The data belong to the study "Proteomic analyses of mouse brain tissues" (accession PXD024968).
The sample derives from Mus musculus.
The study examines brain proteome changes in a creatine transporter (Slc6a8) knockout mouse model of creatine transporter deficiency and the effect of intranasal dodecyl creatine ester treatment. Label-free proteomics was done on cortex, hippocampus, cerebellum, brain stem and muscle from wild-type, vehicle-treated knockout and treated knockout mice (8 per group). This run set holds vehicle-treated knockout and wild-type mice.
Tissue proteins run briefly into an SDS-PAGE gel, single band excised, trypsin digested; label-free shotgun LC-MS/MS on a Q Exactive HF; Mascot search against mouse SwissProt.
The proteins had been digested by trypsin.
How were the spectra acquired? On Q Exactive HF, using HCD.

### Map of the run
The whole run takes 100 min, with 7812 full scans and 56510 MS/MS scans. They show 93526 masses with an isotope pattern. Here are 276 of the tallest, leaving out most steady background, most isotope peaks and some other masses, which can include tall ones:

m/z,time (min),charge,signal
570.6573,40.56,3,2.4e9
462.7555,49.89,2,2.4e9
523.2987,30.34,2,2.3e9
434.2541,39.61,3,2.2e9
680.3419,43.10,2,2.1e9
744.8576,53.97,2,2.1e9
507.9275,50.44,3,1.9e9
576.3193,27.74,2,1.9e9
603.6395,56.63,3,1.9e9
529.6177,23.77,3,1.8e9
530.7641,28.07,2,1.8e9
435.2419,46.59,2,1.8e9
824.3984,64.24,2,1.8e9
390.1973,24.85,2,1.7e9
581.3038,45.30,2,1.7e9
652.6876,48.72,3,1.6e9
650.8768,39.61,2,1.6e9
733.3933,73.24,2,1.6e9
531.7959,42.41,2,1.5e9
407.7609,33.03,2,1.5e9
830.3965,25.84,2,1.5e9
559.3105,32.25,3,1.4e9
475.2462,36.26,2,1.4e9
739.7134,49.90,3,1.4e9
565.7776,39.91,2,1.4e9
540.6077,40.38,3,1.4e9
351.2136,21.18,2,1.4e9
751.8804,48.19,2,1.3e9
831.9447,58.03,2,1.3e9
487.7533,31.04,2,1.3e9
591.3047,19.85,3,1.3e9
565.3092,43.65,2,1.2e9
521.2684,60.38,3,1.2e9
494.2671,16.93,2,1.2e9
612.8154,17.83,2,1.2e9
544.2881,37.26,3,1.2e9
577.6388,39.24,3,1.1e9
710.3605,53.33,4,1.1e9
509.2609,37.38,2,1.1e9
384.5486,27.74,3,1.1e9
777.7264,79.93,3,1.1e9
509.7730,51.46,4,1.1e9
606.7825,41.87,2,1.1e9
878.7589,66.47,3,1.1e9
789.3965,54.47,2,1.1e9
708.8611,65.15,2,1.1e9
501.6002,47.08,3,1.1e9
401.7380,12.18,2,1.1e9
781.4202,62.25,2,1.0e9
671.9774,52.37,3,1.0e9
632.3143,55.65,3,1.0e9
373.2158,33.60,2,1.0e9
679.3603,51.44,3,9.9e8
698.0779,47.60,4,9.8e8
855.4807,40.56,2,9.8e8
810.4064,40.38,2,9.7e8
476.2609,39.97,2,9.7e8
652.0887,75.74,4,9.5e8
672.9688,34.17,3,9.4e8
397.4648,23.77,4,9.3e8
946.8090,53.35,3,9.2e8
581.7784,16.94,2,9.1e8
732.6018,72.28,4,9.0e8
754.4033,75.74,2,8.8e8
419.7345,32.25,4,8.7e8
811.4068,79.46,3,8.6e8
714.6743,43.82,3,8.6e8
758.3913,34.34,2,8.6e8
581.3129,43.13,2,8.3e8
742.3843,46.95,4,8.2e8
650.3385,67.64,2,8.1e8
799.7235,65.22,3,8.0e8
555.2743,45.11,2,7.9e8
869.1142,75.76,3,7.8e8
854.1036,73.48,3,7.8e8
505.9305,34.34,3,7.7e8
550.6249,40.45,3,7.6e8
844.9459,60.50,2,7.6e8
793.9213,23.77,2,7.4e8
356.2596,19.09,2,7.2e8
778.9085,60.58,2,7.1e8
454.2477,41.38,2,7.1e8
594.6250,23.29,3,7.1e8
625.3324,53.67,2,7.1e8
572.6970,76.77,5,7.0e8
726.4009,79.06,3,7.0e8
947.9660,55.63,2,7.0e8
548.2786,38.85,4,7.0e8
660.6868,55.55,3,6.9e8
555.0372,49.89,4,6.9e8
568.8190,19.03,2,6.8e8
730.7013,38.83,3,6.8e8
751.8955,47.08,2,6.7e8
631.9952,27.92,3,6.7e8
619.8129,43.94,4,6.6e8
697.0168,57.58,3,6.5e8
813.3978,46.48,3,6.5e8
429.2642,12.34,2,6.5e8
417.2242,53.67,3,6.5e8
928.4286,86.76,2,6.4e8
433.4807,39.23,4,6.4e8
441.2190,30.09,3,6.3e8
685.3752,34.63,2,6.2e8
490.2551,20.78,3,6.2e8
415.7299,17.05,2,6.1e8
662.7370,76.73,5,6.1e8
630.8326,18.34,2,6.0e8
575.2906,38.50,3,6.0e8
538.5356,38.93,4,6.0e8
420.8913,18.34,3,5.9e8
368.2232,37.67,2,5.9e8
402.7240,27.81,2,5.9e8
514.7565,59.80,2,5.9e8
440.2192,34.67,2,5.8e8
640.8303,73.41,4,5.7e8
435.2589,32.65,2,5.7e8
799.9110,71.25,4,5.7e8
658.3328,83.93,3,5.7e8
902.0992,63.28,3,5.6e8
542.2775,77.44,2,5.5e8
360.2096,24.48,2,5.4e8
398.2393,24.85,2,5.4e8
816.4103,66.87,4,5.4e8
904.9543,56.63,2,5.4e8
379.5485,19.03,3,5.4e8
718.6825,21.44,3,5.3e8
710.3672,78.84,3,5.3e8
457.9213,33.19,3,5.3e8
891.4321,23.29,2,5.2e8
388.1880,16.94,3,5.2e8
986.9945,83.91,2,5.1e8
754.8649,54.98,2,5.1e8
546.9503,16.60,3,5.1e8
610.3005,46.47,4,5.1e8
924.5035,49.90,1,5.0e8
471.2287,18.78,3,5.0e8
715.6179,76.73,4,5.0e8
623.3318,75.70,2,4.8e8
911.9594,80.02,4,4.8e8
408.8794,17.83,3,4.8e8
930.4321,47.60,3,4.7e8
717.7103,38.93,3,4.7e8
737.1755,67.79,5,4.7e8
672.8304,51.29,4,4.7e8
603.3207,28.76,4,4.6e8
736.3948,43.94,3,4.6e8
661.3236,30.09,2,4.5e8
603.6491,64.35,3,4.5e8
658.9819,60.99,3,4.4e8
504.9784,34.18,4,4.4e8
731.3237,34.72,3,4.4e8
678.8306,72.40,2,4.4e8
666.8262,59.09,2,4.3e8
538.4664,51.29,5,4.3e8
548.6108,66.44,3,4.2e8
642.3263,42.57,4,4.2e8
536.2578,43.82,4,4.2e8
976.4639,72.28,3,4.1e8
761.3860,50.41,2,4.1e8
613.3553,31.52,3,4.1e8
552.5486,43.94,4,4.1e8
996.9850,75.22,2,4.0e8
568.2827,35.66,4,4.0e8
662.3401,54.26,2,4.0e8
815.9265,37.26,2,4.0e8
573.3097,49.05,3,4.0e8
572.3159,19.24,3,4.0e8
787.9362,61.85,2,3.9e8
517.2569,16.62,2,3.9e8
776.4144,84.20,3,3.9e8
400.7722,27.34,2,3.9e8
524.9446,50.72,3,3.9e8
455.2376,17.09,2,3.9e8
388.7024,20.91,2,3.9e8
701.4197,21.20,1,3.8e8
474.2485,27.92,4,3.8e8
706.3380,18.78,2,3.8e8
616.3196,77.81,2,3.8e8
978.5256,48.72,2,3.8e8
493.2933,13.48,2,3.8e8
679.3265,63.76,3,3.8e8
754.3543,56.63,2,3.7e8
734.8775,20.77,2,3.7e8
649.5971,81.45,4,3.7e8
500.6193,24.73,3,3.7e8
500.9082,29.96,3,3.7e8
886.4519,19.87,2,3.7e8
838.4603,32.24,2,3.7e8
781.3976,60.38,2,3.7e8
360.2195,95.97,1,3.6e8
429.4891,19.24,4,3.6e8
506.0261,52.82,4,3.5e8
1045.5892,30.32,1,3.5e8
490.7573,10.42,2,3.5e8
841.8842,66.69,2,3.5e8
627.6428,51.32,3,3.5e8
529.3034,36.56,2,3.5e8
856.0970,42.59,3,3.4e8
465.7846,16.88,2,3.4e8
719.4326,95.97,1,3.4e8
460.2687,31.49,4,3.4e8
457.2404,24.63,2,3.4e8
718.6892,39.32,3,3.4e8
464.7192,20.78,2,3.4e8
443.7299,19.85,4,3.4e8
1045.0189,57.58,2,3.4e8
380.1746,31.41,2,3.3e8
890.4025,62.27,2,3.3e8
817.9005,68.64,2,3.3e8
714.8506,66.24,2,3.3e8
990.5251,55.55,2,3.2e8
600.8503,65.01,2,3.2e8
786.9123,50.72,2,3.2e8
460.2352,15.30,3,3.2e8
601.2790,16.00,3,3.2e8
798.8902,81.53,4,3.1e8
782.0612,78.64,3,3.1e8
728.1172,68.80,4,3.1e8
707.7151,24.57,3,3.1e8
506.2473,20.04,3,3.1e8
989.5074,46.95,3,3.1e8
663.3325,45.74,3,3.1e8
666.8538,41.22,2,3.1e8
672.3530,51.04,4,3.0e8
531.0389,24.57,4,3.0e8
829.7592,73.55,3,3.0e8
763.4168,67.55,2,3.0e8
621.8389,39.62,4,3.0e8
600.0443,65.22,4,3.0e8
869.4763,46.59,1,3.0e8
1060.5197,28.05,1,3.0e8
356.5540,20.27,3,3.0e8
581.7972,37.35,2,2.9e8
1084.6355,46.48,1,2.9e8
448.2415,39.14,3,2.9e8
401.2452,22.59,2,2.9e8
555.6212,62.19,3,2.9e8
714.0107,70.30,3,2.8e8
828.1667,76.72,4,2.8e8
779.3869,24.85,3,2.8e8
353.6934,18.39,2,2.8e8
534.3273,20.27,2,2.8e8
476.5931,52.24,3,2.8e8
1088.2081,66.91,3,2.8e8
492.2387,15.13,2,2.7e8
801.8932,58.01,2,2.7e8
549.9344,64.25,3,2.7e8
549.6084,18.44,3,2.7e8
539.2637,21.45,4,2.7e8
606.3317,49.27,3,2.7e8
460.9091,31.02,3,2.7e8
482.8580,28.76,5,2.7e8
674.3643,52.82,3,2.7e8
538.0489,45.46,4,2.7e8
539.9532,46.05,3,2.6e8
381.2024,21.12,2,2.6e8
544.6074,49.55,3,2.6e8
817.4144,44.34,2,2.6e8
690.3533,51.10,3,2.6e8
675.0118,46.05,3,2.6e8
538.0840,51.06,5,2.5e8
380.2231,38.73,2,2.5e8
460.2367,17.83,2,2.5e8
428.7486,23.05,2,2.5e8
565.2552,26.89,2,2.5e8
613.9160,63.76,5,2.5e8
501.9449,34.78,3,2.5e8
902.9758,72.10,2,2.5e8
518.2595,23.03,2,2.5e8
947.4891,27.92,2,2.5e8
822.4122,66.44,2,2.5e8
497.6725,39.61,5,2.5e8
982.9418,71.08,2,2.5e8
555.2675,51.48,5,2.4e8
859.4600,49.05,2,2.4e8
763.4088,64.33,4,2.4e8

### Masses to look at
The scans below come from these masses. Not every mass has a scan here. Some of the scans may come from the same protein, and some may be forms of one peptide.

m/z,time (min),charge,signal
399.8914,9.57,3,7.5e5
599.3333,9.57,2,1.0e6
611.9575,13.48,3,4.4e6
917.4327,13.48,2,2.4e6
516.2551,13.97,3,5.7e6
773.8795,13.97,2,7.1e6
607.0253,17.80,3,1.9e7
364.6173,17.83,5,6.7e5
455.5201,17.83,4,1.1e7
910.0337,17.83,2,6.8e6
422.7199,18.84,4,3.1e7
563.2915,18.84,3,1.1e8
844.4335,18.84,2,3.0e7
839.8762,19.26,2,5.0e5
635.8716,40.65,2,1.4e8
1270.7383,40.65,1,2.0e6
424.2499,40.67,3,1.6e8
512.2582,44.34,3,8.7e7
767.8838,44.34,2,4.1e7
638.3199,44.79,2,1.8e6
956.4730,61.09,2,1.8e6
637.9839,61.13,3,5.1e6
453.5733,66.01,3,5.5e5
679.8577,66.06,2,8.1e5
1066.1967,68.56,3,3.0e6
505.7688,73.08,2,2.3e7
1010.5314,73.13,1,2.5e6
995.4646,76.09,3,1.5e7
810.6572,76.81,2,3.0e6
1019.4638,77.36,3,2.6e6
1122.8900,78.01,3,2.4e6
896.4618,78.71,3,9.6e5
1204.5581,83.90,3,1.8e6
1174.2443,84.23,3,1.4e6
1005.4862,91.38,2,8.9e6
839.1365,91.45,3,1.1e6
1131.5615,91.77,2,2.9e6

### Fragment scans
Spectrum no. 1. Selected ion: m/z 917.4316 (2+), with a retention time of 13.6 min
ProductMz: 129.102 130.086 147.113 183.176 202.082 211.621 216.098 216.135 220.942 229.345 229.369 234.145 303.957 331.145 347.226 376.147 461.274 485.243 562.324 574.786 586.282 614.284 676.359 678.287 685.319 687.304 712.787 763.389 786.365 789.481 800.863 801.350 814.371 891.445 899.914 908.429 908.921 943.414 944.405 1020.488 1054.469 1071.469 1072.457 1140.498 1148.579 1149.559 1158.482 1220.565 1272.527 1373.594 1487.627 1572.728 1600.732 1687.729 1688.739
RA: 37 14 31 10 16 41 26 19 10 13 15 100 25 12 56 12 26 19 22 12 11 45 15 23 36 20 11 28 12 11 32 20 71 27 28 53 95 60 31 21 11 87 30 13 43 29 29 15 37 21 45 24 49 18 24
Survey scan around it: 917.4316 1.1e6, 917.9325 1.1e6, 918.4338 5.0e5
Possible identities:
1. RQAEEAEEQSNTNLSK | 0.99
Source protein: Myosin-2 (Myh2, G3UW82)
Peak assignments: 147.113 y1 | 234.145 y2 | 347.226 y3 | 461.274 y4 | 562.324 y5 | 676.359 y6 | 763.389 y7 | 891.445 y8 | 1020.488 y9 | 1149.559 y10 | 1220.565 y11 | 485.243 b4 | 614.284 b5 | 685.319 b6 | 814.371 b7 | 943.414 b8 | 1071.469 b9 | 1158.482 b10 | 1272.527 b11 | 1373.594 b12 | 687.304 b12++ | 1487.627 b13 | 1600.732 b14 | 800.863 b14++ | 1687.729 b15 | 129.102 y1-H2O | 130.086 y1-NH3 | 216.135 y2-H2O | 1140.498 b10-H2O | 678.287 b12-H2O++ | 786.365 a7 | 908.429 parent-H2O++ | 908.921 parent-NH3++ | 202.082 int. SN | 216.098 int. QS | 1688.739 b15 isotope

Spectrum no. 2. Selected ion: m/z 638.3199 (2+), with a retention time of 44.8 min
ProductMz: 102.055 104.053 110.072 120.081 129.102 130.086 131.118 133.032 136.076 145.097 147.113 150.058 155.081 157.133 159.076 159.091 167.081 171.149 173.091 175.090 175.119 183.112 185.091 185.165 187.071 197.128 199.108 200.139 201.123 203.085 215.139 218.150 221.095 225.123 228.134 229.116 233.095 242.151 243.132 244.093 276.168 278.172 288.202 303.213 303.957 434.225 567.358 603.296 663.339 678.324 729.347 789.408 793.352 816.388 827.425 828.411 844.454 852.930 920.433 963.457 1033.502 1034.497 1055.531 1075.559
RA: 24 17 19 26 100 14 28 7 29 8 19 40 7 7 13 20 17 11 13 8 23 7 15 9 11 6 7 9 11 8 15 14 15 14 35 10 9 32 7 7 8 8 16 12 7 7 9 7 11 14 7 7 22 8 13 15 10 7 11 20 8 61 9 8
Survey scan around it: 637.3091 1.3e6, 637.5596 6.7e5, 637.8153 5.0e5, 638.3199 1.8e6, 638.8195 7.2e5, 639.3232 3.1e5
Possible identities:
1. LQAGIDLC(+57.02)ETR | 0.99
Source protein: Isoaspartyl peptidase/L-asparaginase (Asrgl1, Q8C0M9)
Peak assignments: 175.119 y1 | 276.168 y2 | 678.324 y5 | 793.352 y6 | 963.457 y8 | 1034.497 y9 | 242.151 b2 | 225.123 b2-NH3 | 102.055 E immonium

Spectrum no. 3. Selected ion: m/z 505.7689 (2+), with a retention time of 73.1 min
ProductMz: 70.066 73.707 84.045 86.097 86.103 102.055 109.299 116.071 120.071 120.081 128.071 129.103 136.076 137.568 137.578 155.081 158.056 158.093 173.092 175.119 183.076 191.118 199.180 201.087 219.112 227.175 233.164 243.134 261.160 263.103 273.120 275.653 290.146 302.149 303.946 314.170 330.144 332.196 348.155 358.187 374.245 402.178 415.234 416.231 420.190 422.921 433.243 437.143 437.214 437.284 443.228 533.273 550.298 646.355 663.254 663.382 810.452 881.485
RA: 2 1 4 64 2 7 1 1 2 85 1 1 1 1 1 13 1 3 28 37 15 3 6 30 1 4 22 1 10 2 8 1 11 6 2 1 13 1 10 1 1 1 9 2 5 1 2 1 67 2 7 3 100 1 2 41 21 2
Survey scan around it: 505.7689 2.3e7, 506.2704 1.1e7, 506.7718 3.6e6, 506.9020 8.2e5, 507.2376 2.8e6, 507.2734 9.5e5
Possible identities:
1. EAFLLFDR | 0.99
Source protein: Myosin light chain 1/3, skeletal muscle isoform (Myl1, P05977) (or a close relative)
Peak assignments: 175.119 y1 | 290.146 y2 | 437.214 y3 | 550.298 y4 | 275.653 y4++ | 663.382 y5 | 332.196 y5++ | 810.452 y6 | 881.485 y7 | 201.087 b2 | 348.155 b3 | 158.093 y1-NH3 | 273.120 y2-NH3 | 420.190 y3-NH3 | 533.273 y4-NH3 | 646.355 y5-NH3 | 183.076 b2-H2O | 330.144 b3-H2O | 443.228 b4-H2O | 102.055 a1 | 173.092 a2 | 191.118 int. AF-CO | 199.180 int. LL-CO | 219.112 int. AF | 227.175 int. LL | 233.164 int. FL-CO | 261.160 int. FL | 263.103 int. FD | 374.245 int. FLL | 84.045 E-H2O immonium | 86.097 L/I immonium | 120.081 F immonium

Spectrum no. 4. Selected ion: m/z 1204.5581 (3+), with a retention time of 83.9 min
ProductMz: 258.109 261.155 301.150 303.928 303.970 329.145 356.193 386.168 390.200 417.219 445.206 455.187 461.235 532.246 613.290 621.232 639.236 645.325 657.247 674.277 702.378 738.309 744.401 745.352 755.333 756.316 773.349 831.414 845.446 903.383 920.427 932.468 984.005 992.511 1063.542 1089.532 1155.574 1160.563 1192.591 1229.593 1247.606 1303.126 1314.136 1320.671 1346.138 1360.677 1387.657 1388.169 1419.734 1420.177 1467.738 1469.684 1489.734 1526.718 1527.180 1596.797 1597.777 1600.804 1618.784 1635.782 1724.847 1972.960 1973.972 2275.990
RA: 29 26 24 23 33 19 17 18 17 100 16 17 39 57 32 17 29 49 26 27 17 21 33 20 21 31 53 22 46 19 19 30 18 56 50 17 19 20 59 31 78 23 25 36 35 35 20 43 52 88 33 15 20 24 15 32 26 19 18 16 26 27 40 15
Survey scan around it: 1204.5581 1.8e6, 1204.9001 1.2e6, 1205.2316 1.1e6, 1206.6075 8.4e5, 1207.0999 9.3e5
Possible identities:
1. AGAEGSSNVFSM(+15.99)FDQTQ(+0.98)IQEFKEAFTVIDQNR | 0.60
2. AGAEGSSNVFSM(+15.99)FDQ(+0.98)TQIQEFKEAFTVIDQNR | 0.25
3. AGAEGSSNVFSM(+15.99)FDQTQIQ(+0.98)EFKEAFTVIDQNR | 0.05
Source protein: Myosin regulatory light chain 11 (Myl11, P97457)
Peak assignments (best match): 417.219 y3 | 532.246 y4 | 645.325 y5 | 744.401 y6 | 845.446 y7 | 992.511 y8 | 1063.542 y9 | 1192.591 y10 | 1320.671 y11 | 1467.738 y12 | 1596.797 y13 | 1724.847 y14 | 984.005 y16++ | 1229.593 y20++ | 1303.126 y21++ | 1420.177 y23++ | 1469.684 y24++ | 1526.718 y25++ | 329.145 b4 | 386.168 b5 | 674.277 b8 | 773.349 b9 | 920.427 b10 | 1089.532 y18-H2O++ | 1388.169 y23-CH4SO++ | 455.187 b6-H2O | 657.247 b8-NH3 | 755.333 b9-H2O | 756.316 b9-NH3 | 903.383 b10-NH3 | 301.150 a4 | 258.109 int. QE

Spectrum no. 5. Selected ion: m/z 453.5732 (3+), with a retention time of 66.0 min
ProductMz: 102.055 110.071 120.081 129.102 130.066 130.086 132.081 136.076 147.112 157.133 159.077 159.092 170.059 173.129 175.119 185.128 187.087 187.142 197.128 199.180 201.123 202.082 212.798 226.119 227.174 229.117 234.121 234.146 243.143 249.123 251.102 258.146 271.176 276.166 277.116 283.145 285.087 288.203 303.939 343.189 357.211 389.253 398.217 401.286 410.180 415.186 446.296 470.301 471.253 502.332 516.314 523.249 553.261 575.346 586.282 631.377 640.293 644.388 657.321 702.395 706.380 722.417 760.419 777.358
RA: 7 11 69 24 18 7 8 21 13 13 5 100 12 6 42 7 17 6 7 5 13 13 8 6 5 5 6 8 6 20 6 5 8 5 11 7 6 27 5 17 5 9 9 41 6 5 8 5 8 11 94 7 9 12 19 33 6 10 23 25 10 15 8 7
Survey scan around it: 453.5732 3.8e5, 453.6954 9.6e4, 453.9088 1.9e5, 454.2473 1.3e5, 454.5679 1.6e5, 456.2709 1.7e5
Possible identities:
1. NKLDDAWDLLR | 0.99
Source protein: Laminin subunit alpha-2 (Lama2, Q60675)
Peak assignments: 175.119 y1 | 288.203 y2 | 401.286 y3 | 516.314 y4 | 702.395 y5 | 243.143 b2 | 471.253 b4 | 586.282 b5 | 657.321 b6 | 271.176 y2-NH3 | 343.189 y5-NH3++ | 226.119 b2-NH3 | 640.293 b6-NH3 | 199.180 int. LL-CO | 201.123 int. LD-CO | 227.174 int. LL | 229.117 int. LD | 357.211 int. KLD | 159.092 W immonium

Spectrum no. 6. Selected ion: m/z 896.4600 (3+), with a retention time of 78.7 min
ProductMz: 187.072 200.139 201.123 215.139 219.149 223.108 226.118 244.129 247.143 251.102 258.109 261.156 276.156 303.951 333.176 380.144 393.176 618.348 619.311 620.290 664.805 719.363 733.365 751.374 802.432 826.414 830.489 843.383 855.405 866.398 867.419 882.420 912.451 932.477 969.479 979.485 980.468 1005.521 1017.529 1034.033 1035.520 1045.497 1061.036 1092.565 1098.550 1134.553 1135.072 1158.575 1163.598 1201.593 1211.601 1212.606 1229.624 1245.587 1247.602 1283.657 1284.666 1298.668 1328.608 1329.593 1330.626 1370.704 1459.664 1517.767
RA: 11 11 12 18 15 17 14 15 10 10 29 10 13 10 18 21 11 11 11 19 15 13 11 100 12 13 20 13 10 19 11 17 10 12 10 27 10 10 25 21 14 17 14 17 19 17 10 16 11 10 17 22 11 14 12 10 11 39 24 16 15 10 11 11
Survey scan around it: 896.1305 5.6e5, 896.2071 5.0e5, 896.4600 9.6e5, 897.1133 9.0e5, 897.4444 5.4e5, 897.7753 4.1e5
Possible identities:
1. VFDKEGNGTVM(+15.99)GAELRHVLATLGEK | 0.90
Source protein: Myosin light chain 1/3, skeletal muscle isoform (Myl1, P05977)
Peak assignments: 276.156 y2 | 333.176 y3 | 618.348 y6 | 830.489 y8 | 1163.598 y22++ | 247.143 b2 | 619.311 b5 | 1035.520 b19++ | 1212.606 y23-NH3++ | 219.149 a2

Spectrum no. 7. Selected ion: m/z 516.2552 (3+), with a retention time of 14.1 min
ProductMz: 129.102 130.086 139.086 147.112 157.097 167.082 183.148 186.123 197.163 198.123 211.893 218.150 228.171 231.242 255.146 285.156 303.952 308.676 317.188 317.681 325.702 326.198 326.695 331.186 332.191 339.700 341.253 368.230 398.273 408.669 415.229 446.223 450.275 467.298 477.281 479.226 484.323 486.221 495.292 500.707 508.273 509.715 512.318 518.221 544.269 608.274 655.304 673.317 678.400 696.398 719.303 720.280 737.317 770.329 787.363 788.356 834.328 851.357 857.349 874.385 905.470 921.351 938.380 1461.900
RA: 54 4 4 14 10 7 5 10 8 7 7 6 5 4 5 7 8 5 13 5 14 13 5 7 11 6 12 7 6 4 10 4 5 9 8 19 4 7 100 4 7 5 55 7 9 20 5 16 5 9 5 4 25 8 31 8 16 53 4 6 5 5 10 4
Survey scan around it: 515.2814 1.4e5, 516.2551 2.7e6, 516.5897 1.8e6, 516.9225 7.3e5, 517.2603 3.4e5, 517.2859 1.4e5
Possible identities:
1. KVLGNPSNEEM(+15.99)NAK | 0.99
Source protein: Myosin light chain 1/3, skeletal muscle isoform (Myl1, P05977)
Peak assignments: 147.112 y1 | 218.150 y2 | 332.191 y3 | 479.226 y4 | 608.274 y5 | 737.317 y6 | 851.357 y7 | 938.380 y8 | 518.221 y9++ | 228.171 b2 | 341.253 b3 | 398.273 b4 | 512.318 b5 | 696.398 b7 | 129.102 y1-H2O | 130.086 y1-NH3 | 415.229 y4-CH4SO | 544.269 y5-CH4SO | 673.317 y6-CH4SO | 719.303 y6-H2O | 720.280 y6-NH3 | 834.328 y7-NH3 | 874.385 y8-CH4SO | 921.351 y8-NH3 | 486.221 y9-CH4SO++ | 509.715 y9-NH3++ | 495.292 b5-NH3 | 678.400 b7-H2O | 339.700 b7-H2O++ | 484.323 a5 | 285.156 int. LGN

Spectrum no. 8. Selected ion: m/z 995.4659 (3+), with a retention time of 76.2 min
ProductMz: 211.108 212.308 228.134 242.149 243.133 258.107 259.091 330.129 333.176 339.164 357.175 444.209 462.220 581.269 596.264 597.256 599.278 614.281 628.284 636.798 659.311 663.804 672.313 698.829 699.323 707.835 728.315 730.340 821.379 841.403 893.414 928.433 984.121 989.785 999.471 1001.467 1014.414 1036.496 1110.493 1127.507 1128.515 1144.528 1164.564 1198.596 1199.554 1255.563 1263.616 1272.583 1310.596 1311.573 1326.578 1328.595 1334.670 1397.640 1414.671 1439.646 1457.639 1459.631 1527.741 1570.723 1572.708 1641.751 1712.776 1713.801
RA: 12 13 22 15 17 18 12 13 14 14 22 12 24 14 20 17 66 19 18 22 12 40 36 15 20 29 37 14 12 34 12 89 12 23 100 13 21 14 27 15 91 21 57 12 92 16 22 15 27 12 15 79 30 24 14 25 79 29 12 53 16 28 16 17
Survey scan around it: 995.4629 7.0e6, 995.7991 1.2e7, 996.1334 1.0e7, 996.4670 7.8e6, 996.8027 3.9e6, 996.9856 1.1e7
Possible identities:
1. QVEQEKC(+57.02)ELQAALEEAEASLEHEEGK | 0.50
2. QVEQEKC(+57.02)EIQAALEEAEASLEHEEGK | 0.50
Source protein: Myosin-2 (Myh2, G3UW82) (or a close relative)
Peak assignments (best match): 333.176 y3 | 462.220 y4 | 599.278 y5 | 728.315 y6 | 841.403 y7 | 928.433 y8 | 999.471 y9 | 1128.515 y10 | 1199.554 y11 | 1328.595 y12 | 1457.639 y13 | 1570.723 y14 | 1641.751 y15 | 821.379 y15++ | 1712.776 y16 | 228.134 b2 | 357.175 b3 | 614.281 b5 | 1144.528 b9 | 1272.583 b10 | 636.798 b10++ | 672.313 b11++ | 1414.671 b12 | 707.835 b12++ | 1527.741 b13 | 893.414 b15++ | 444.209 y4-H2O | 581.269 y5-H2O | 1110.493 y10-H2O | 1310.596 y12-H2O | 1311.573 y12-NH3 | 1439.646 y13-H2O | 211.108 b2-NH3 | 339.164 b3-H2O | 596.264 b5-H2O | 597.256 b5-NH3 | 1014.414 b8-NH3 | 1127.507 b9-NH3 | 1255.563 b10-NH3 | 628.284 b10-NH3++ | 1326.578 b11-NH3 | 663.804 b11-NH3++ | 1397.640 b12-NH3 | 698.829 b12-H2O++ | 699.323 b12-NH3++ | 989.785 parent-NH3+++ | 242.149 int. LQ | 243.133 int. EL | 258.107 int. EQ | 259.091 int. EE | 330.129 int. EEA

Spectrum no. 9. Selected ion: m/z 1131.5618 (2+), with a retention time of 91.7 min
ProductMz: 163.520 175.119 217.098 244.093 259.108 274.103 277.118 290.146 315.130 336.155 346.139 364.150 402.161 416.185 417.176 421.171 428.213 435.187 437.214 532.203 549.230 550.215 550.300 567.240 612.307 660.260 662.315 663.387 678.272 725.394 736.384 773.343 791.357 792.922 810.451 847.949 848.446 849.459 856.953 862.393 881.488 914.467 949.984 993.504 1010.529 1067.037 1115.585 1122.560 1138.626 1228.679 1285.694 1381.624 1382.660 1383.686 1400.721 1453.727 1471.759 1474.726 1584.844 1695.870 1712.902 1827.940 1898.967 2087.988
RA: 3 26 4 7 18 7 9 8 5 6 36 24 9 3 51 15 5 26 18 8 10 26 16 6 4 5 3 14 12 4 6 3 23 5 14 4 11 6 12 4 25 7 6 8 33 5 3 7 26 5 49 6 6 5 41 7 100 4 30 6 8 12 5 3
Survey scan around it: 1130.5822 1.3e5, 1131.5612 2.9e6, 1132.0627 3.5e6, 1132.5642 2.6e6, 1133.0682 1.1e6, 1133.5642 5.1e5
Compared with scan 3, this peptide measures about 1251.59 Da heavier. Shared peaks include scan 3's y1, y2, y3, y4, y5, y6 and y7.
Possible identities:
1. (+42.01)-SFSADQIADFKEAFLLFDR | 0.99
Source protein: a variant or close relative of Myosin light chain 1/3, skeletal muscle isoform (Myl1, P05977)
Peak assignments: 175.119 y1 | 290.146 y2 | 437.214 y3 | 550.300 y4 | 663.387 y5 | 810.451 y6 | 881.488 y7 | 1010.529 y8 | 1138.626 y9 | 1285.694 y10 | 1400.721 y11 | 1471.759 y12 | 736.384 y12++ | 1584.844 y13 | 792.922 y13++ | 1712.902 y14 | 856.953 y14++ | 1827.940 y15 | 914.467 y15++ | 1898.967 y16 | 949.984 y16++ | 993.504 y17++ | 1067.037 y18++ | 277.118 b2 | 364.150 b3 | 435.187 b4 | 550.215 b5 | 678.272 b6 | 791.357 b7 | 862.393 b8 | 1381.624 b12 | 2087.988 b18 | 1383.686 y11-NH3 | 1695.870 y14-NH3 | 847.949 y14-H2O++ | 848.446 y14-NH3++ | 259.108 b2-H2O | 346.139 b3-H2O | 417.176 b4-H2O | 532.203 b5-H2O | 660.260 b6-H2O | 773.343 b7-H2O | 336.155 a3 | 1122.560 parent-H2O++ | 244.093 int. DQ | 274.103 int. SAD | 315.130 int. ADQ | 402.161 int. SADQ | 421.171 int. FSAD | 428.213 int. ADQI

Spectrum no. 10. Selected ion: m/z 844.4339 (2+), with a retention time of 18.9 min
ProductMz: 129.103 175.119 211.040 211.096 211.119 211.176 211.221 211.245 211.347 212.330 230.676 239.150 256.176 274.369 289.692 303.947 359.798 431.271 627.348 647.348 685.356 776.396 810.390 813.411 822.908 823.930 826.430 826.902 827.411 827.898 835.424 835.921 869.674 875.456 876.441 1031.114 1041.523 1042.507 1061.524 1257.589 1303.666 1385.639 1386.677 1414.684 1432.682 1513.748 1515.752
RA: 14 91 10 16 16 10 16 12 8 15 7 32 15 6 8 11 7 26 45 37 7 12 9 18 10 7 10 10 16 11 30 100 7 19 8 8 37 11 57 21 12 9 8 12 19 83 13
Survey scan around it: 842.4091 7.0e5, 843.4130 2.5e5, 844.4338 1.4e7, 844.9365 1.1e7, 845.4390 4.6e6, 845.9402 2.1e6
Possible identities:
1. VRELEGEVESEQKR | 0.99
Source protein: Myosin-2 (Myh2, G3UW82)
Peak assignments: 175.119 y1 | 431.271 y3 | 647.348 y5 | 776.396 y6 | 875.456 y7 | 1061.524 y9 | 1303.666 y11 | 1432.682 y12 | 256.176 b2 | 627.348 b5 | 813.411 b7 | 1041.523 b9 | 1257.589 b11 | 1385.639 b12 | 1513.748 b13 | 1414.684 y12-H2O | 239.150 b2-NH3 | 835.424 parent-H2O++ | 835.921 parent-NH3++

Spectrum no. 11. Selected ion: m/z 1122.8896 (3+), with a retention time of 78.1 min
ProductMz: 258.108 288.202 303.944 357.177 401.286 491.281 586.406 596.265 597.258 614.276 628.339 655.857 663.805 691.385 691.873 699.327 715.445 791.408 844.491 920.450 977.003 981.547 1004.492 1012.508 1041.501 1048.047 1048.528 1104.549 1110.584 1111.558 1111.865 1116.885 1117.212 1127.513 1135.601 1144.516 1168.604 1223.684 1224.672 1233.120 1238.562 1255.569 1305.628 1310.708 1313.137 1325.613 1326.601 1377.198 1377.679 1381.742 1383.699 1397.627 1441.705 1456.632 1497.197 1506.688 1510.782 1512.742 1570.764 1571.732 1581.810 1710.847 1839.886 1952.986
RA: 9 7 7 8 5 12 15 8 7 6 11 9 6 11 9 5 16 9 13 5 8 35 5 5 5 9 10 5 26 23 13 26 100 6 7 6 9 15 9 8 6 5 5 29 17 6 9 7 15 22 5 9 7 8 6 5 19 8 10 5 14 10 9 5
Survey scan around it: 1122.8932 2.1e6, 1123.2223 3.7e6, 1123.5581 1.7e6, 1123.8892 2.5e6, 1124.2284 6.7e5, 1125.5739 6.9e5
Possible identities:
1. QVEQEKC(+57.02)ELQAALEEAEASLEHEEGKILR | 0.50
2. QVEQEKC(+57.02)EIQAALEEAEASLEHEEGKILR | 0.50
Source protein: Myosin-2 (Myh2, G3UW82) (or a close relative)
Peak assignments (best match): 288.202 y2 | 401.286 y3 | 586.406 y5 | 715.445 y6 | 844.491 y7 | 981.547 y8 | 491.281 y8++ | 1110.584 y9 | 1223.684 y10 | 1310.708 y11 | 655.857 y11++ | 1381.742 y12 | 691.385 y12++ | 1510.782 y13 | 1581.810 y14 | 791.408 y14++ | 1710.847 y15 | 1839.886 y16 | 920.450 y16++ | 1952.986 y17 | 977.003 y17++ | 1012.508 y18++ | 1048.047 y19++ | 1168.604 y21++ | 1233.120 y22++ | 1313.137 y23++ | 1377.198 y24++ | 1441.705 y25++ | 357.177 b3 | 614.276 b5 | 1144.516 b9 | 1326.601 b23++ | 596.265 b5-H2O | 597.258 b5-NH3 | 1127.513 b9-NH3 | 1255.569 b10-NH3 | 1325.613 b11-H2O | 663.805 b11-NH3++ | 1397.627 b12-NH3 | 699.327 b12-NH3++ | 1116.885 parent-H2O+++ | 1117.212 parent-NH3+++ | 258.108 int. EQ

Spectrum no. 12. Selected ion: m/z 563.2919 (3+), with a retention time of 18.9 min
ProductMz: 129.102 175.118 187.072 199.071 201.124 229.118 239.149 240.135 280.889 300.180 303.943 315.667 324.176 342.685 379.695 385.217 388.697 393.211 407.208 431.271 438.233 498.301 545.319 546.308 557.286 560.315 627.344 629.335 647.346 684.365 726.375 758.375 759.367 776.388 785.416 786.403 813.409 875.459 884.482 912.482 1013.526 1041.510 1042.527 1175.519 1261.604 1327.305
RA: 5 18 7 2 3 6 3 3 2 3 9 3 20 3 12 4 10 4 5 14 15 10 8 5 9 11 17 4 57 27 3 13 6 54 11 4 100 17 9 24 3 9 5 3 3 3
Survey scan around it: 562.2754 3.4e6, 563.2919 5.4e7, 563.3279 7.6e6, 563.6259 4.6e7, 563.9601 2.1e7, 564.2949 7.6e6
The same neutral mass as scan 10, at another charge and at about the same time. Recurring here: scan 10's b5, b7, b9, y1, y3, y5, y6 and y7.
Possible identities:
1. VRELEGEVESEQKR | 0.98
Source protein: Myosin-2 (Myh2, G3UW82)
Peak assignments: 175.118 y1 | 431.271 y3 | 560.315 y4 | 647.346 y5 | 324.176 y5++ | 776.388 y6 | 388.697 y6++ | 875.459 y7 | 438.233 y7++ | 385.217 b3 | 498.301 b4 | 627.344 b5 | 684.365 b6 | 342.685 b6++ | 813.409 b7 | 407.208 b7++ | 912.482 b8 | 1041.510 b9 | 629.335 y5-H2O | 315.667 y5-NH3++ | 758.375 y6-H2O | 759.367 y6-NH3 | 379.695 y6-H2O++ | 239.149 b2-NH3 | 785.416 a7 | 884.482 a8 | 1013.526 a9 | 557.286 parent-H2O+++ | 187.072 int. EG | 201.124 int. EV-CO | 229.118 int. EV

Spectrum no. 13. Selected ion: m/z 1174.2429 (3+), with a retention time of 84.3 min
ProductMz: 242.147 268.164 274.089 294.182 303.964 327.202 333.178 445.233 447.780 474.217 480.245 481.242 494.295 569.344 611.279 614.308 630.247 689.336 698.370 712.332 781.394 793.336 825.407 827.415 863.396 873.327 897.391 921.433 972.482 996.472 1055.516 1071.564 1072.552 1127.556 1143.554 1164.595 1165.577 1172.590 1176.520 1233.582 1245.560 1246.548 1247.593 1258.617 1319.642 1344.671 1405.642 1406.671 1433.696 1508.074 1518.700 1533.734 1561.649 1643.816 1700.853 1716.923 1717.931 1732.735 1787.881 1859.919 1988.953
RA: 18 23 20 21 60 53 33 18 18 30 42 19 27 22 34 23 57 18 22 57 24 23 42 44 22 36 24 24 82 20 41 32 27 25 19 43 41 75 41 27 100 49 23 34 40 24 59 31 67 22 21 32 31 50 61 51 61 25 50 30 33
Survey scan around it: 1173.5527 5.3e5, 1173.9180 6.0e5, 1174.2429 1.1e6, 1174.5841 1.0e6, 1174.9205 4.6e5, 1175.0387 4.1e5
Possible identities: unknown

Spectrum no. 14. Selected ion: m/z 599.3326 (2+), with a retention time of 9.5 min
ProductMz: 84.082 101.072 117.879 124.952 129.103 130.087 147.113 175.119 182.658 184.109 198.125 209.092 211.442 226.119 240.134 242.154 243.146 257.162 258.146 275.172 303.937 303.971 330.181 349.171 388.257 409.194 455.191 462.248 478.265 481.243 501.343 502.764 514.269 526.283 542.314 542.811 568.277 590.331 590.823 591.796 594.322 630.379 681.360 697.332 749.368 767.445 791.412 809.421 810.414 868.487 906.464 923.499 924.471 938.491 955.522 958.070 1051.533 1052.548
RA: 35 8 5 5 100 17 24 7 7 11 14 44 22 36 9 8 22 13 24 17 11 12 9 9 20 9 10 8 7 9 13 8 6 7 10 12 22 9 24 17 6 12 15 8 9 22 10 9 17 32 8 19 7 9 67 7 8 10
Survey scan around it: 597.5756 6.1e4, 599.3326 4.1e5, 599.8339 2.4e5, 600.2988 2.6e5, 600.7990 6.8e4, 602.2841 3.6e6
Possible identities:
1. NKSTHEILQK | 0.99
Source protein: Phosphorylase b kinase regulatory subunit beta (Phkb, Q7TSH2)
Peak assignments: 147.113 y1 | 275.172 y2 | 388.257 y3 | 501.343 y4 | 630.379 y5 | 767.445 y6 | 868.487 y7 | 955.522 y8 | 478.265 y8++ | 542.314 y9++ | 243.146 b2 | 330.181 b3 | 568.277 b5 | 697.332 b6 | 349.171 b6++ | 810.414 b7 | 923.499 b8 | 462.248 b8++ | 526.283 b9++ | 129.103 y1-H2O | 130.087 y1-NH3 | 257.162 y2-H2O | 258.146 y2-NH3 | 938.491 y8-NH3 | 226.119 b2-NH3 | 906.464 b8-NH3 | 590.331 parent-H2O++ | 590.823 parent-NH3++ | 455.191 int. STHE | 481.243 int. THEI | 84.082 K-NH3 immonium | 101.072 Q immonium | 542.811 y9++ isotope

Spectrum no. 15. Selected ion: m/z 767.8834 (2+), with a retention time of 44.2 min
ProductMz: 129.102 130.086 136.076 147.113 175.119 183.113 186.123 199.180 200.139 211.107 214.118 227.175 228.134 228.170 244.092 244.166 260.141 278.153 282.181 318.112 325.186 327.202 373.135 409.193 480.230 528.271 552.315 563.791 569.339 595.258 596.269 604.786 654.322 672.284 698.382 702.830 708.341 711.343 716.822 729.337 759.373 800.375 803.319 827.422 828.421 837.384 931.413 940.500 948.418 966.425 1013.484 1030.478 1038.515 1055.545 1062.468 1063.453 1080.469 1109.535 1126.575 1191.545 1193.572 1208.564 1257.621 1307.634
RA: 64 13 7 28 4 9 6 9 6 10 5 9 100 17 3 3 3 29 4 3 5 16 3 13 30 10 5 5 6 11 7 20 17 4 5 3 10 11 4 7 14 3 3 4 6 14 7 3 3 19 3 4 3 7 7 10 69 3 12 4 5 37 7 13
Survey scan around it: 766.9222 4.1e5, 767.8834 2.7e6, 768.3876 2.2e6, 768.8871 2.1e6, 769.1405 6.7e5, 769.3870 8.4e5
Possible identities:
1. LNVKNEELDAMMK | 0.99
Source protein: Myosin regulatory light chain 11 (Myl11, P97457)
Peak assignments: 147.113 y1 | 278.153 y2 | 409.193 y3 | 480.230 y4 | 595.258 y5 | 708.341 y6 | 837.384 y7 | 966.425 y8 | 1080.469 y9 | 1208.564 y10 | 604.786 y10++ | 1307.634 y11 | 654.322 y11++ | 711.343 y12++ | 228.134 b2 | 327.202 b3 | 569.339 b5 | 698.382 b6 | 827.422 b7 | 1055.545 b9 | 528.271 b9++ | 1126.575 b10 | 563.791 b10++ | 1257.621 b11 | 129.102 y1-H2O | 130.086 y1-NH3 | 260.141 y2-H2O | 948.418 y8-H2O | 1062.468 y9-H2O | 1191.545 y10-NH3 | 596.269 y10-NH3++ | 702.830 y12-NH3++ | 211.107 b2-NH3 | 552.315 b5-NH3 | 1038.515 b9-NH3 | 200.139 a2 | 759.373 parent-NH3++ | 186.123 int. NV-CO | 214.118 int. NV | 228.170 int. VK | 244.092 int. NE | 318.112 int. DAM | 373.135 int. NEE

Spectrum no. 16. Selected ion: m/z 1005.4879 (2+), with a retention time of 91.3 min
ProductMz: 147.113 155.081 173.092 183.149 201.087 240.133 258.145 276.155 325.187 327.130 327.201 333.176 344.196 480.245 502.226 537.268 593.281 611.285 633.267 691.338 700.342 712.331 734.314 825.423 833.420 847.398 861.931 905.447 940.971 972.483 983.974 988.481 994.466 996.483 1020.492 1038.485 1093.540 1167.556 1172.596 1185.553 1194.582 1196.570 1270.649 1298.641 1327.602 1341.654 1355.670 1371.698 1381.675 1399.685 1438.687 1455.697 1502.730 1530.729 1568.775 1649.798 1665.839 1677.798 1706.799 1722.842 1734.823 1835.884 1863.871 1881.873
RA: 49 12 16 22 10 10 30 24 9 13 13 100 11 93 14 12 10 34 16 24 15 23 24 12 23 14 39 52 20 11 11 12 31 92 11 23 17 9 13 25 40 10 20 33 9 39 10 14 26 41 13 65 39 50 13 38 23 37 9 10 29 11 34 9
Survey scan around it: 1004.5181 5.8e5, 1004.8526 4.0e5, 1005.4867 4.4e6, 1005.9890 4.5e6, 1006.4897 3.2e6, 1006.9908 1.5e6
Possible identities: not identified

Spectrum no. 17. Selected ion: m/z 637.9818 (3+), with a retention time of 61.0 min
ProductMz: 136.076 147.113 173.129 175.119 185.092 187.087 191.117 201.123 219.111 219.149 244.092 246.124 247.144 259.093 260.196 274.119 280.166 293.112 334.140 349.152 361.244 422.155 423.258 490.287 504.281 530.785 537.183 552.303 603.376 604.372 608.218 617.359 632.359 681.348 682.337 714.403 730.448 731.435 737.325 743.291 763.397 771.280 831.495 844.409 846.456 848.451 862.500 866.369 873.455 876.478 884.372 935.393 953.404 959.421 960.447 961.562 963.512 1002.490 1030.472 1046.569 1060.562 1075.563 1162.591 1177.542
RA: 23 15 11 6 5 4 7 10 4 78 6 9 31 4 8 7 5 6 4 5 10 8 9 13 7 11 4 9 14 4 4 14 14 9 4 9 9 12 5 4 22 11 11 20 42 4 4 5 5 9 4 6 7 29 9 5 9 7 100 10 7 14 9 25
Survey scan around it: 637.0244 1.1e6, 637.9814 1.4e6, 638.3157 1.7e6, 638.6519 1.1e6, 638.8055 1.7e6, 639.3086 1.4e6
Possible identities:
1. MKNAYEESLDQLETLK | 0.99
Source protein: Myosin-2 (Myh2, G3UW82)
Peak assignments: 147.113 y1 | 260.196 y2 | 361.244 y3 | 490.287 y4 | 603.376 y5 | 731.435 y6 | 846.456 y7 | 1046.569 y9 | 737.325 b6 | 866.369 b7 | 953.404 b8 | 714.403 y6-NH3 | 935.393 b8-H2O | 349.152 int. NAY | 422.155 int. YEE | 136.076 Y immonium
Further peaks fit a co-eluting peptide: LSDETLLEISR, charge 2, m/z 638.34; its peaks: 175.119 y1 | 201.123 b2 | 617.359 y5 | 730.448 y6 | 831.495 y7 | 1075.563 y9 | 1162.591 y10

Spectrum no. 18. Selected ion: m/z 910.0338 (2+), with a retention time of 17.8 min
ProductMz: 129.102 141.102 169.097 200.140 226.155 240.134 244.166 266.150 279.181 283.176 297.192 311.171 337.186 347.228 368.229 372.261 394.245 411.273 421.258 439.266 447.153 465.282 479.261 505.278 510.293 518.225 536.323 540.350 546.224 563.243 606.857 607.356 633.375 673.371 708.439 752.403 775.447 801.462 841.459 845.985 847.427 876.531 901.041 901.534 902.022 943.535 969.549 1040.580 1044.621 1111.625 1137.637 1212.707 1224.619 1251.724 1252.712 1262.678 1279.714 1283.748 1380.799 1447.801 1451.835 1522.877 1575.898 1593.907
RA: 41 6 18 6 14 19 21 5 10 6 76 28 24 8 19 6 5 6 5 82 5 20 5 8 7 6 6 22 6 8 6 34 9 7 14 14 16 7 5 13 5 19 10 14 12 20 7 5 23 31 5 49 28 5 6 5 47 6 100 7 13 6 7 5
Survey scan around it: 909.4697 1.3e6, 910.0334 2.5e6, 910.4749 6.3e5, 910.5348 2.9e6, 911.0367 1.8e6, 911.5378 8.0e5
Possible identities:
1. KPAAAPAPAPAPAPAPAKPK | 0.99
Source protein: Myosin light chain 1/3, skeletal muscle isoform (Myl1, P05977)
Peak assignments: 244.166 y2 | 372.261 y3 | 540.350 y5 | 708.439 y7 | 876.531 y9 | 1044.621 y11 | 1212.707 y13 | 606.857 y13++ | 1283.748 y14 | 1380.799 y15 | 1451.835 y16 | 1522.877 y17 | 1593.907 y18 | 845.985 y19++ | 226.155 b2 | 297.192 b3 | 368.229 b4 | 439.266 b5 | 536.323 b6 | 607.356 b7 | 775.447 b9 | 943.535 b11 | 1040.580 b12 | 1111.625 b13 | 1279.714 b15 | 1447.801 b17 | 1575.898 b18 | 129.102 y1-H2O | 279.181 b3-H2O | 421.258 b5-H2O | 1262.678 b15-NH3 | 411.273 a5 | 1251.724 a15 | 141.102 int. PA-CO | 169.097 int. PA | 200.140 int. AK | 240.134 int. PAA | 266.150 int. PAP | 311.171 int. PAAA | 337.186 int. APAP | 394.245 int. PAKP | 465.282 int. PAPAK | 479.261 int. PAAAPA | 505.278 int. PAPAPA

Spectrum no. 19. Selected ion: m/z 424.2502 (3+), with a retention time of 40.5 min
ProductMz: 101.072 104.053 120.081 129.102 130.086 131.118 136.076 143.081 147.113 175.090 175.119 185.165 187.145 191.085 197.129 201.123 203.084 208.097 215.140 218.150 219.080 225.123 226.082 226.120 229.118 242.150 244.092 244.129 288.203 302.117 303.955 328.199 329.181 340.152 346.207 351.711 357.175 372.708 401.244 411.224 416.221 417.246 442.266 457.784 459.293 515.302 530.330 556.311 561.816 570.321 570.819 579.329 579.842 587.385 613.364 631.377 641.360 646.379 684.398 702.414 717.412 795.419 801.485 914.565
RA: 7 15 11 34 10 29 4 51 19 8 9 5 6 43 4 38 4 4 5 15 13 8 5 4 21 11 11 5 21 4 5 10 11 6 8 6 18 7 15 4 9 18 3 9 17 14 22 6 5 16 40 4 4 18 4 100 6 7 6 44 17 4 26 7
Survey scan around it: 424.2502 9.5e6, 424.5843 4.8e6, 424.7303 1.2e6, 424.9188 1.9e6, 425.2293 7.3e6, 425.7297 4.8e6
Possible identities:
1. LQDLVDKLQAK | 0.99
Source protein: Myosin-2 (Myh2, G3UW82) (or a close relative)
Peak assignments: 147.113 y1 | 218.150 y2 | 346.207 y3 | 459.293 y4 | 587.385 y5 | 702.414 y6 | 351.711 y6++ | 801.485 y7 | 401.244 y7++ | 914.565 y8 | 457.784 y8++ | 515.302 y9++ | 579.329 y10++ | 242.150 b2 | 357.175 b3 | 129.102 y1-H2O | 130.086 y1-NH3 | 201.123 y2-NH3 | 328.199 y3-H2O | 442.266 y4-NH3 | 684.398 y6-H2O | 570.321 y10-H2O++ | 570.819 y10-NH3++ | 225.123 b2-NH3 | 340.152 b3-NH3 | 795.419 b7-NH3 | 329.181 a3 | 229.118 int. DL | 244.092 int. QD | 244.129 int. DK | 101.072 Q immonium

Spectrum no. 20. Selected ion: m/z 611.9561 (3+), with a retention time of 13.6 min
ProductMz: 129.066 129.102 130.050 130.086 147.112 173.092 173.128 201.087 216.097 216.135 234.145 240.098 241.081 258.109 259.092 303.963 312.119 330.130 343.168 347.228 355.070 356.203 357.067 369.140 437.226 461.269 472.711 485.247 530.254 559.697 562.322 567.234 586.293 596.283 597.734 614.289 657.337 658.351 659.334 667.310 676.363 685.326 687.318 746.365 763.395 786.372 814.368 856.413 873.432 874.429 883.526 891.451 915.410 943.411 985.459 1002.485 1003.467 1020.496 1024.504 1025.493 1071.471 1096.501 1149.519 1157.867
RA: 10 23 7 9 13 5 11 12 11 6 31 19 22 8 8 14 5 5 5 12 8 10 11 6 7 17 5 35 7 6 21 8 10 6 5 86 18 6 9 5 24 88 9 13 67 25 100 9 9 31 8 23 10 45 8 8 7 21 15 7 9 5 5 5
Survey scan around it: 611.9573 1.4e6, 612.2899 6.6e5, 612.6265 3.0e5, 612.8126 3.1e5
The same neutral mass as scan 1, at another charge and at about the same time. Recurring here: that scan's y2, y3, y4, y5, y6, y7, y8 and y9.
Possible identities:
1. RQAEEAEEQSNTNLSK | 0.99
Source protein: Myosin-2 (Myh2, G3UW82)
Peak assignments: 147.112 y1 | 234.145 y2 | 347.228 y3 | 461.269 y4 | 562.322 y5 | 676.363 y6 | 763.395 y7 | 891.451 y8 | 1020.496 y9 | 356.203 b3 | 485.247 b4 | 614.289 b5 | 685.326 b6 | 343.168 b6++ | 814.368 b7 | 943.411 b8 | 1071.471 b9 | 129.102 y1-H2O | 130.086 y1-NH3 | 216.135 y2-H2O | 658.351 y6-H2O | 659.334 y6-NH3 | 746.365 y7-NH3 | 874.429 y8-NH3 | 437.226 y8-H2O++ | 1002.485 y9-H2O | 1003.467 y9-NH3 | 596.283 b5-H2O | 667.310 b6-H2O | 586.293 a5 | 786.372 a7 | 915.410 a8 | 173.092 int. AE-CO | 201.087 int. AE | 216.097 int. QS | 240.098 int. EQ-H2O | 241.081 int. EE-H2O | 258.109 int. EQ | 259.092 int. EE | 312.119 int. AEE-H2O | 330.130 int. AEE

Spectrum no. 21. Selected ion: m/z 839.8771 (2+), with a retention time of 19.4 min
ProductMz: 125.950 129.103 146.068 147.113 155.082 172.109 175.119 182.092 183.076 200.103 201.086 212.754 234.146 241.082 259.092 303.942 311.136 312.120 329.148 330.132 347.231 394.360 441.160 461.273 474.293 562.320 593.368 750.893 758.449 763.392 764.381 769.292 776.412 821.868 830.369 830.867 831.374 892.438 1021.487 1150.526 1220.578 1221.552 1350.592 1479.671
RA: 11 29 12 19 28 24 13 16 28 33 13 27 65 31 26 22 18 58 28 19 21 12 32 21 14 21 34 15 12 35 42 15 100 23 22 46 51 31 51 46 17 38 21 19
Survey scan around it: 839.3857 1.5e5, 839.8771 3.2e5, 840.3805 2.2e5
Relative to scan 20, the neutral mass is about 155.11 Da lighter. Recurring here: that scan's y1, y2, y3, y4 and y5.
Possible identities:
1. QAEEAEEQSN(+0.98)TNLSK | 0.80
2. QAEEAEEQ(+0.98)SNTNLSK | 0.15
Source protein: Myosin-2 (Myh2, G3UW82)
Peak assignments (best match): 147.113 y1 | 234.146 y2 | 347.231 y3 | 461.273 y4 | 562.320 y5 | 764.381 y7 | 892.438 y8 | 1021.487 y9 | 1150.526 y10 | 1221.552 y11 | 1350.592 y12 | 1479.671 y13 | 200.103 b2 | 329.148 b3 | 129.103 y1-H2O | 182.092 b2-H2O | 183.076 b2-NH3 | 311.136 b3-H2O | 312.120 b3-NH3 | 441.160 b4-NH3 | 769.292 b7-H2O | 172.109 a2 | 830.867 parent-H2O++ | 831.374 parent-NH3++ | 201.086 int. AE | 241.082 int. EE-H2O | 259.092 int. EE | 330.132 int. AEE

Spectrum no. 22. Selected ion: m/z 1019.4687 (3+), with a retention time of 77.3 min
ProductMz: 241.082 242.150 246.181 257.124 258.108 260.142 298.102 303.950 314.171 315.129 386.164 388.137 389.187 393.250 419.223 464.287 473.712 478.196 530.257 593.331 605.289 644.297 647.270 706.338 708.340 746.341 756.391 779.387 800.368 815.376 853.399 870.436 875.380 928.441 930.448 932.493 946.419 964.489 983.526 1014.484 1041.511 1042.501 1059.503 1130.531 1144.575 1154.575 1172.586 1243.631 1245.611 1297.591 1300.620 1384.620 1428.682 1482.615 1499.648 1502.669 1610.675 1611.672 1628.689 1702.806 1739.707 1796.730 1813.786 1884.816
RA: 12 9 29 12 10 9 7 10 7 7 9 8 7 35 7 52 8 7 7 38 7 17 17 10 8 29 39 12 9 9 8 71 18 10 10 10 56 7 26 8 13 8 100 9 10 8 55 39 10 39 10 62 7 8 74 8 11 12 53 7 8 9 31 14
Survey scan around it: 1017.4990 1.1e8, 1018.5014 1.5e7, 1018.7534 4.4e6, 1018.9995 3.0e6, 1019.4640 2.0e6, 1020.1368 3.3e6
Possible identities:
1. MKEEEVEALLAGQEDSN(-17.03)GC(+57.02)INYEAFVK | 0.75
Source protein: Myosin light chain 1/3, skeletal muscle isoform (Myl1, P05977), if the peptide is right
Peak assignments: 246.181 y2 | 393.250 y3 | 464.287 y4 | 593.331 y5 | 756.391 y6 | 870.436 y7 | 983.526 y8 | 1297.591 y11 | 1384.620 y12 | 1499.648 y13 | 1628.689 y14 | 1813.786 y16 | 1884.816 y17 | 260.142 b2 | 389.187 b3 | 647.270 b5 | 746.341 b6 | 875.380 b7 | 946.419 b8 | 473.712 b8++ | 1059.503 b9 | 530.257 b9++ | 1172.586 b10 | 1243.631 b11 | 779.387 b14++ | 853.399 y7-NH3 | 1482.615 y13-NH3 | 1610.675 y14-H2O | 1611.672 y14-NH3 | 1739.707 y15-NH3 | 1796.730 y16-NH3 | 315.129 b5-H2O++ | 1154.575 b10-H2O | 706.338 b13-NH3++ | 242.150 int. LAG | 257.124 int. AGQ | 258.108 int. QE | 314.171 int. EAL | 388.137 int. EEE | 478.196 int. NYEA

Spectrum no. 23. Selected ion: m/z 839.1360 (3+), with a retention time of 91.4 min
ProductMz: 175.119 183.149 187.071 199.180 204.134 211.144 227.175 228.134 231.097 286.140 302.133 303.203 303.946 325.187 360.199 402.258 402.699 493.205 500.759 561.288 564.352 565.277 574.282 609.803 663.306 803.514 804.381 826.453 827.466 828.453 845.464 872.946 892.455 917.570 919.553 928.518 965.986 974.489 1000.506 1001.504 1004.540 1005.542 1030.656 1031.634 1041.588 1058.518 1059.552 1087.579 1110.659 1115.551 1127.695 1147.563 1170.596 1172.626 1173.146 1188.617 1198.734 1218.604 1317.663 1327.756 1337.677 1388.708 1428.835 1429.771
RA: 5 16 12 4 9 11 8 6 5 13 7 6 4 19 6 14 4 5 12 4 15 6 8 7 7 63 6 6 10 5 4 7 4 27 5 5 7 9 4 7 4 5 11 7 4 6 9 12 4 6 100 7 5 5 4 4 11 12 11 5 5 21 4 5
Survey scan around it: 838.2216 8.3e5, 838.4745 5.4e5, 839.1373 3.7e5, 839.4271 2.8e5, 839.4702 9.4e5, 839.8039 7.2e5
Possible identities:
1. LKSLEAEILQLQEELASSERAR isolated at M+2 | 0.45
Source protein: Myosin-10 (Myh10, Q61879), if the peptide is right
Peak assignments: 175.119 y1 | 402.258 y3 | 1147.563 y10 | 574.282 y10++ | 1388.708 y12 | 1000.506 y9-H2O | 1001.504 y9-NH3 | 500.759 y9-H2O++ | 565.277 y10-H2O++

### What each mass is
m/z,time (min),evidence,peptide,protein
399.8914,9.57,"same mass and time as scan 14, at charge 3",NKSTHEILQK,Phkb
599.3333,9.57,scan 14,NKSTHEILQK,Phkb
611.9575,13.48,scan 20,RQAEEAEEQSNTNLSK,Myh2
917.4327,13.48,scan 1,RQAEEAEEQSNTNLSK,Myh2
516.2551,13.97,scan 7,KVLGNPSNEEM(+15.99)NAK,Myl1
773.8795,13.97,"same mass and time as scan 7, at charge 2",KVLGNPSNEEM(+15.99)NAK,Myl1
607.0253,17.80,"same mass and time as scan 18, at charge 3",KPAAAPAPAPAPAPAPAKPK,Myl1
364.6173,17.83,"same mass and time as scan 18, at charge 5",KPAAAPAPAPAPAPAPAKPK,Myl1
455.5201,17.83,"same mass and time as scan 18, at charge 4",KPAAAPAPAPAPAPAPAKPK,Myl1
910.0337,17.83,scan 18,KPAAAPAPAPAPAPAPAKPK,Myl1
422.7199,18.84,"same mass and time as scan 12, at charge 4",VRELEGEVESEQKR,Myh2
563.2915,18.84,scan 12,VRELEGEVESEQKR,Myh2
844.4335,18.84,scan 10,VRELEGEVESEQKR,Myh2
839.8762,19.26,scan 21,QAEEAEEQSN(+0.98)TNLSK (site uncertain),Myh2
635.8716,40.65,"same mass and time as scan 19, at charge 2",LQDLVDKLQAK,Myh2 (or a close relative)
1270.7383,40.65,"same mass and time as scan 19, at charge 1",LQDLVDKLQAK,Myh2 (or a close relative)
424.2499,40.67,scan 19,LQDLVDKLQAK,Myh2 (or a close relative)
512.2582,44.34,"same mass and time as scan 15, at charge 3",LNVKNEELDAMMK,Myl11
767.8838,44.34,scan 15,LNVKNEELDAMMK,Myl11
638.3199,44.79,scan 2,LQAGIDLC(+57.02)ETR,Asrgl1
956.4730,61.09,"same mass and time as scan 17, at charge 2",MKNAYEESLDQLETLK,Myh2
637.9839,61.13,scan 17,MKNAYEESLDQLETLK,Myh2
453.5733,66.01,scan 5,NKLDDAWDLLR,Lama2
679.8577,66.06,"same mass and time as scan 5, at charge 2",NKLDDAWDLLR,Lama2
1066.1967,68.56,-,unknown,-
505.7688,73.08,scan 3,EAFLLFDR,Myl1 (or a close relative)
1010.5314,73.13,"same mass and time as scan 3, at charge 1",EAFLLFDR,Myl1 (or a close relative)
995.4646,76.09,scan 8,QVEQEKC(+57.02)ELQAALEEAEASLEHEEGK (I or L uncertain),Myh2 (or a close relative)
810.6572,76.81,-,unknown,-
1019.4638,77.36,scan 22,MKEEEVEALLAGQEDSN(-17.03)GC(+57.02)INYEAFVK (uncertain),"Myl1, if the peptide is right"
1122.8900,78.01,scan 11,QVEQEKC(+57.02)ELQAALEEAEASLEHEEGKILR (I or L uncertain),Myh2 (or a close relative)
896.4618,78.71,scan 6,VFDKEGNGTVM(+15.99)GAELRHVLATLGEK,Myl1
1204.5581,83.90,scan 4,AGAEGSSNVFSM(+15.99)FDQTQ(+0.98)IQEFKEAFTVIDQNR (site uncertain),Myl11
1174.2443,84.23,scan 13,unknown,-
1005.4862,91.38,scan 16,unknown,-
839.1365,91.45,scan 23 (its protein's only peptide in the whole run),LKSLEAEILQLQEELASSERAR isolated at M+2 (only a guess),"Myh10, if the peptide is right (rests on one peptide)"
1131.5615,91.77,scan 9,(+42.01)-SFSADQIADFKEAFLLFDR,a variant or close relative of Myl1

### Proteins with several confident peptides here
- Scans 1, 8, 10, 11, 12, 17, 19, 20 and 21: 7 peptides of Myosin-2 (Myh2, G3UW82). These scans cover residues 1491-1506, 1539-1567, 1826-1839, 1871-1881 and 1887-1902 of its 1942 residues. 3 of the peptides could also come from a close relative.
- Scans 3, 6, 7, 9 and 18: 5 peptides of Myosin light chain 1/3, skeletal muscle isoform (Myl1, P05977) or of its close relatives. Scan 22 may belong here too.
- Scans 4 and 15: 2 peptides of Myosin regulatory light chain 11 (Myl11, P97457). These scans cover residues 10-41 and 60-72 of its 169 residues.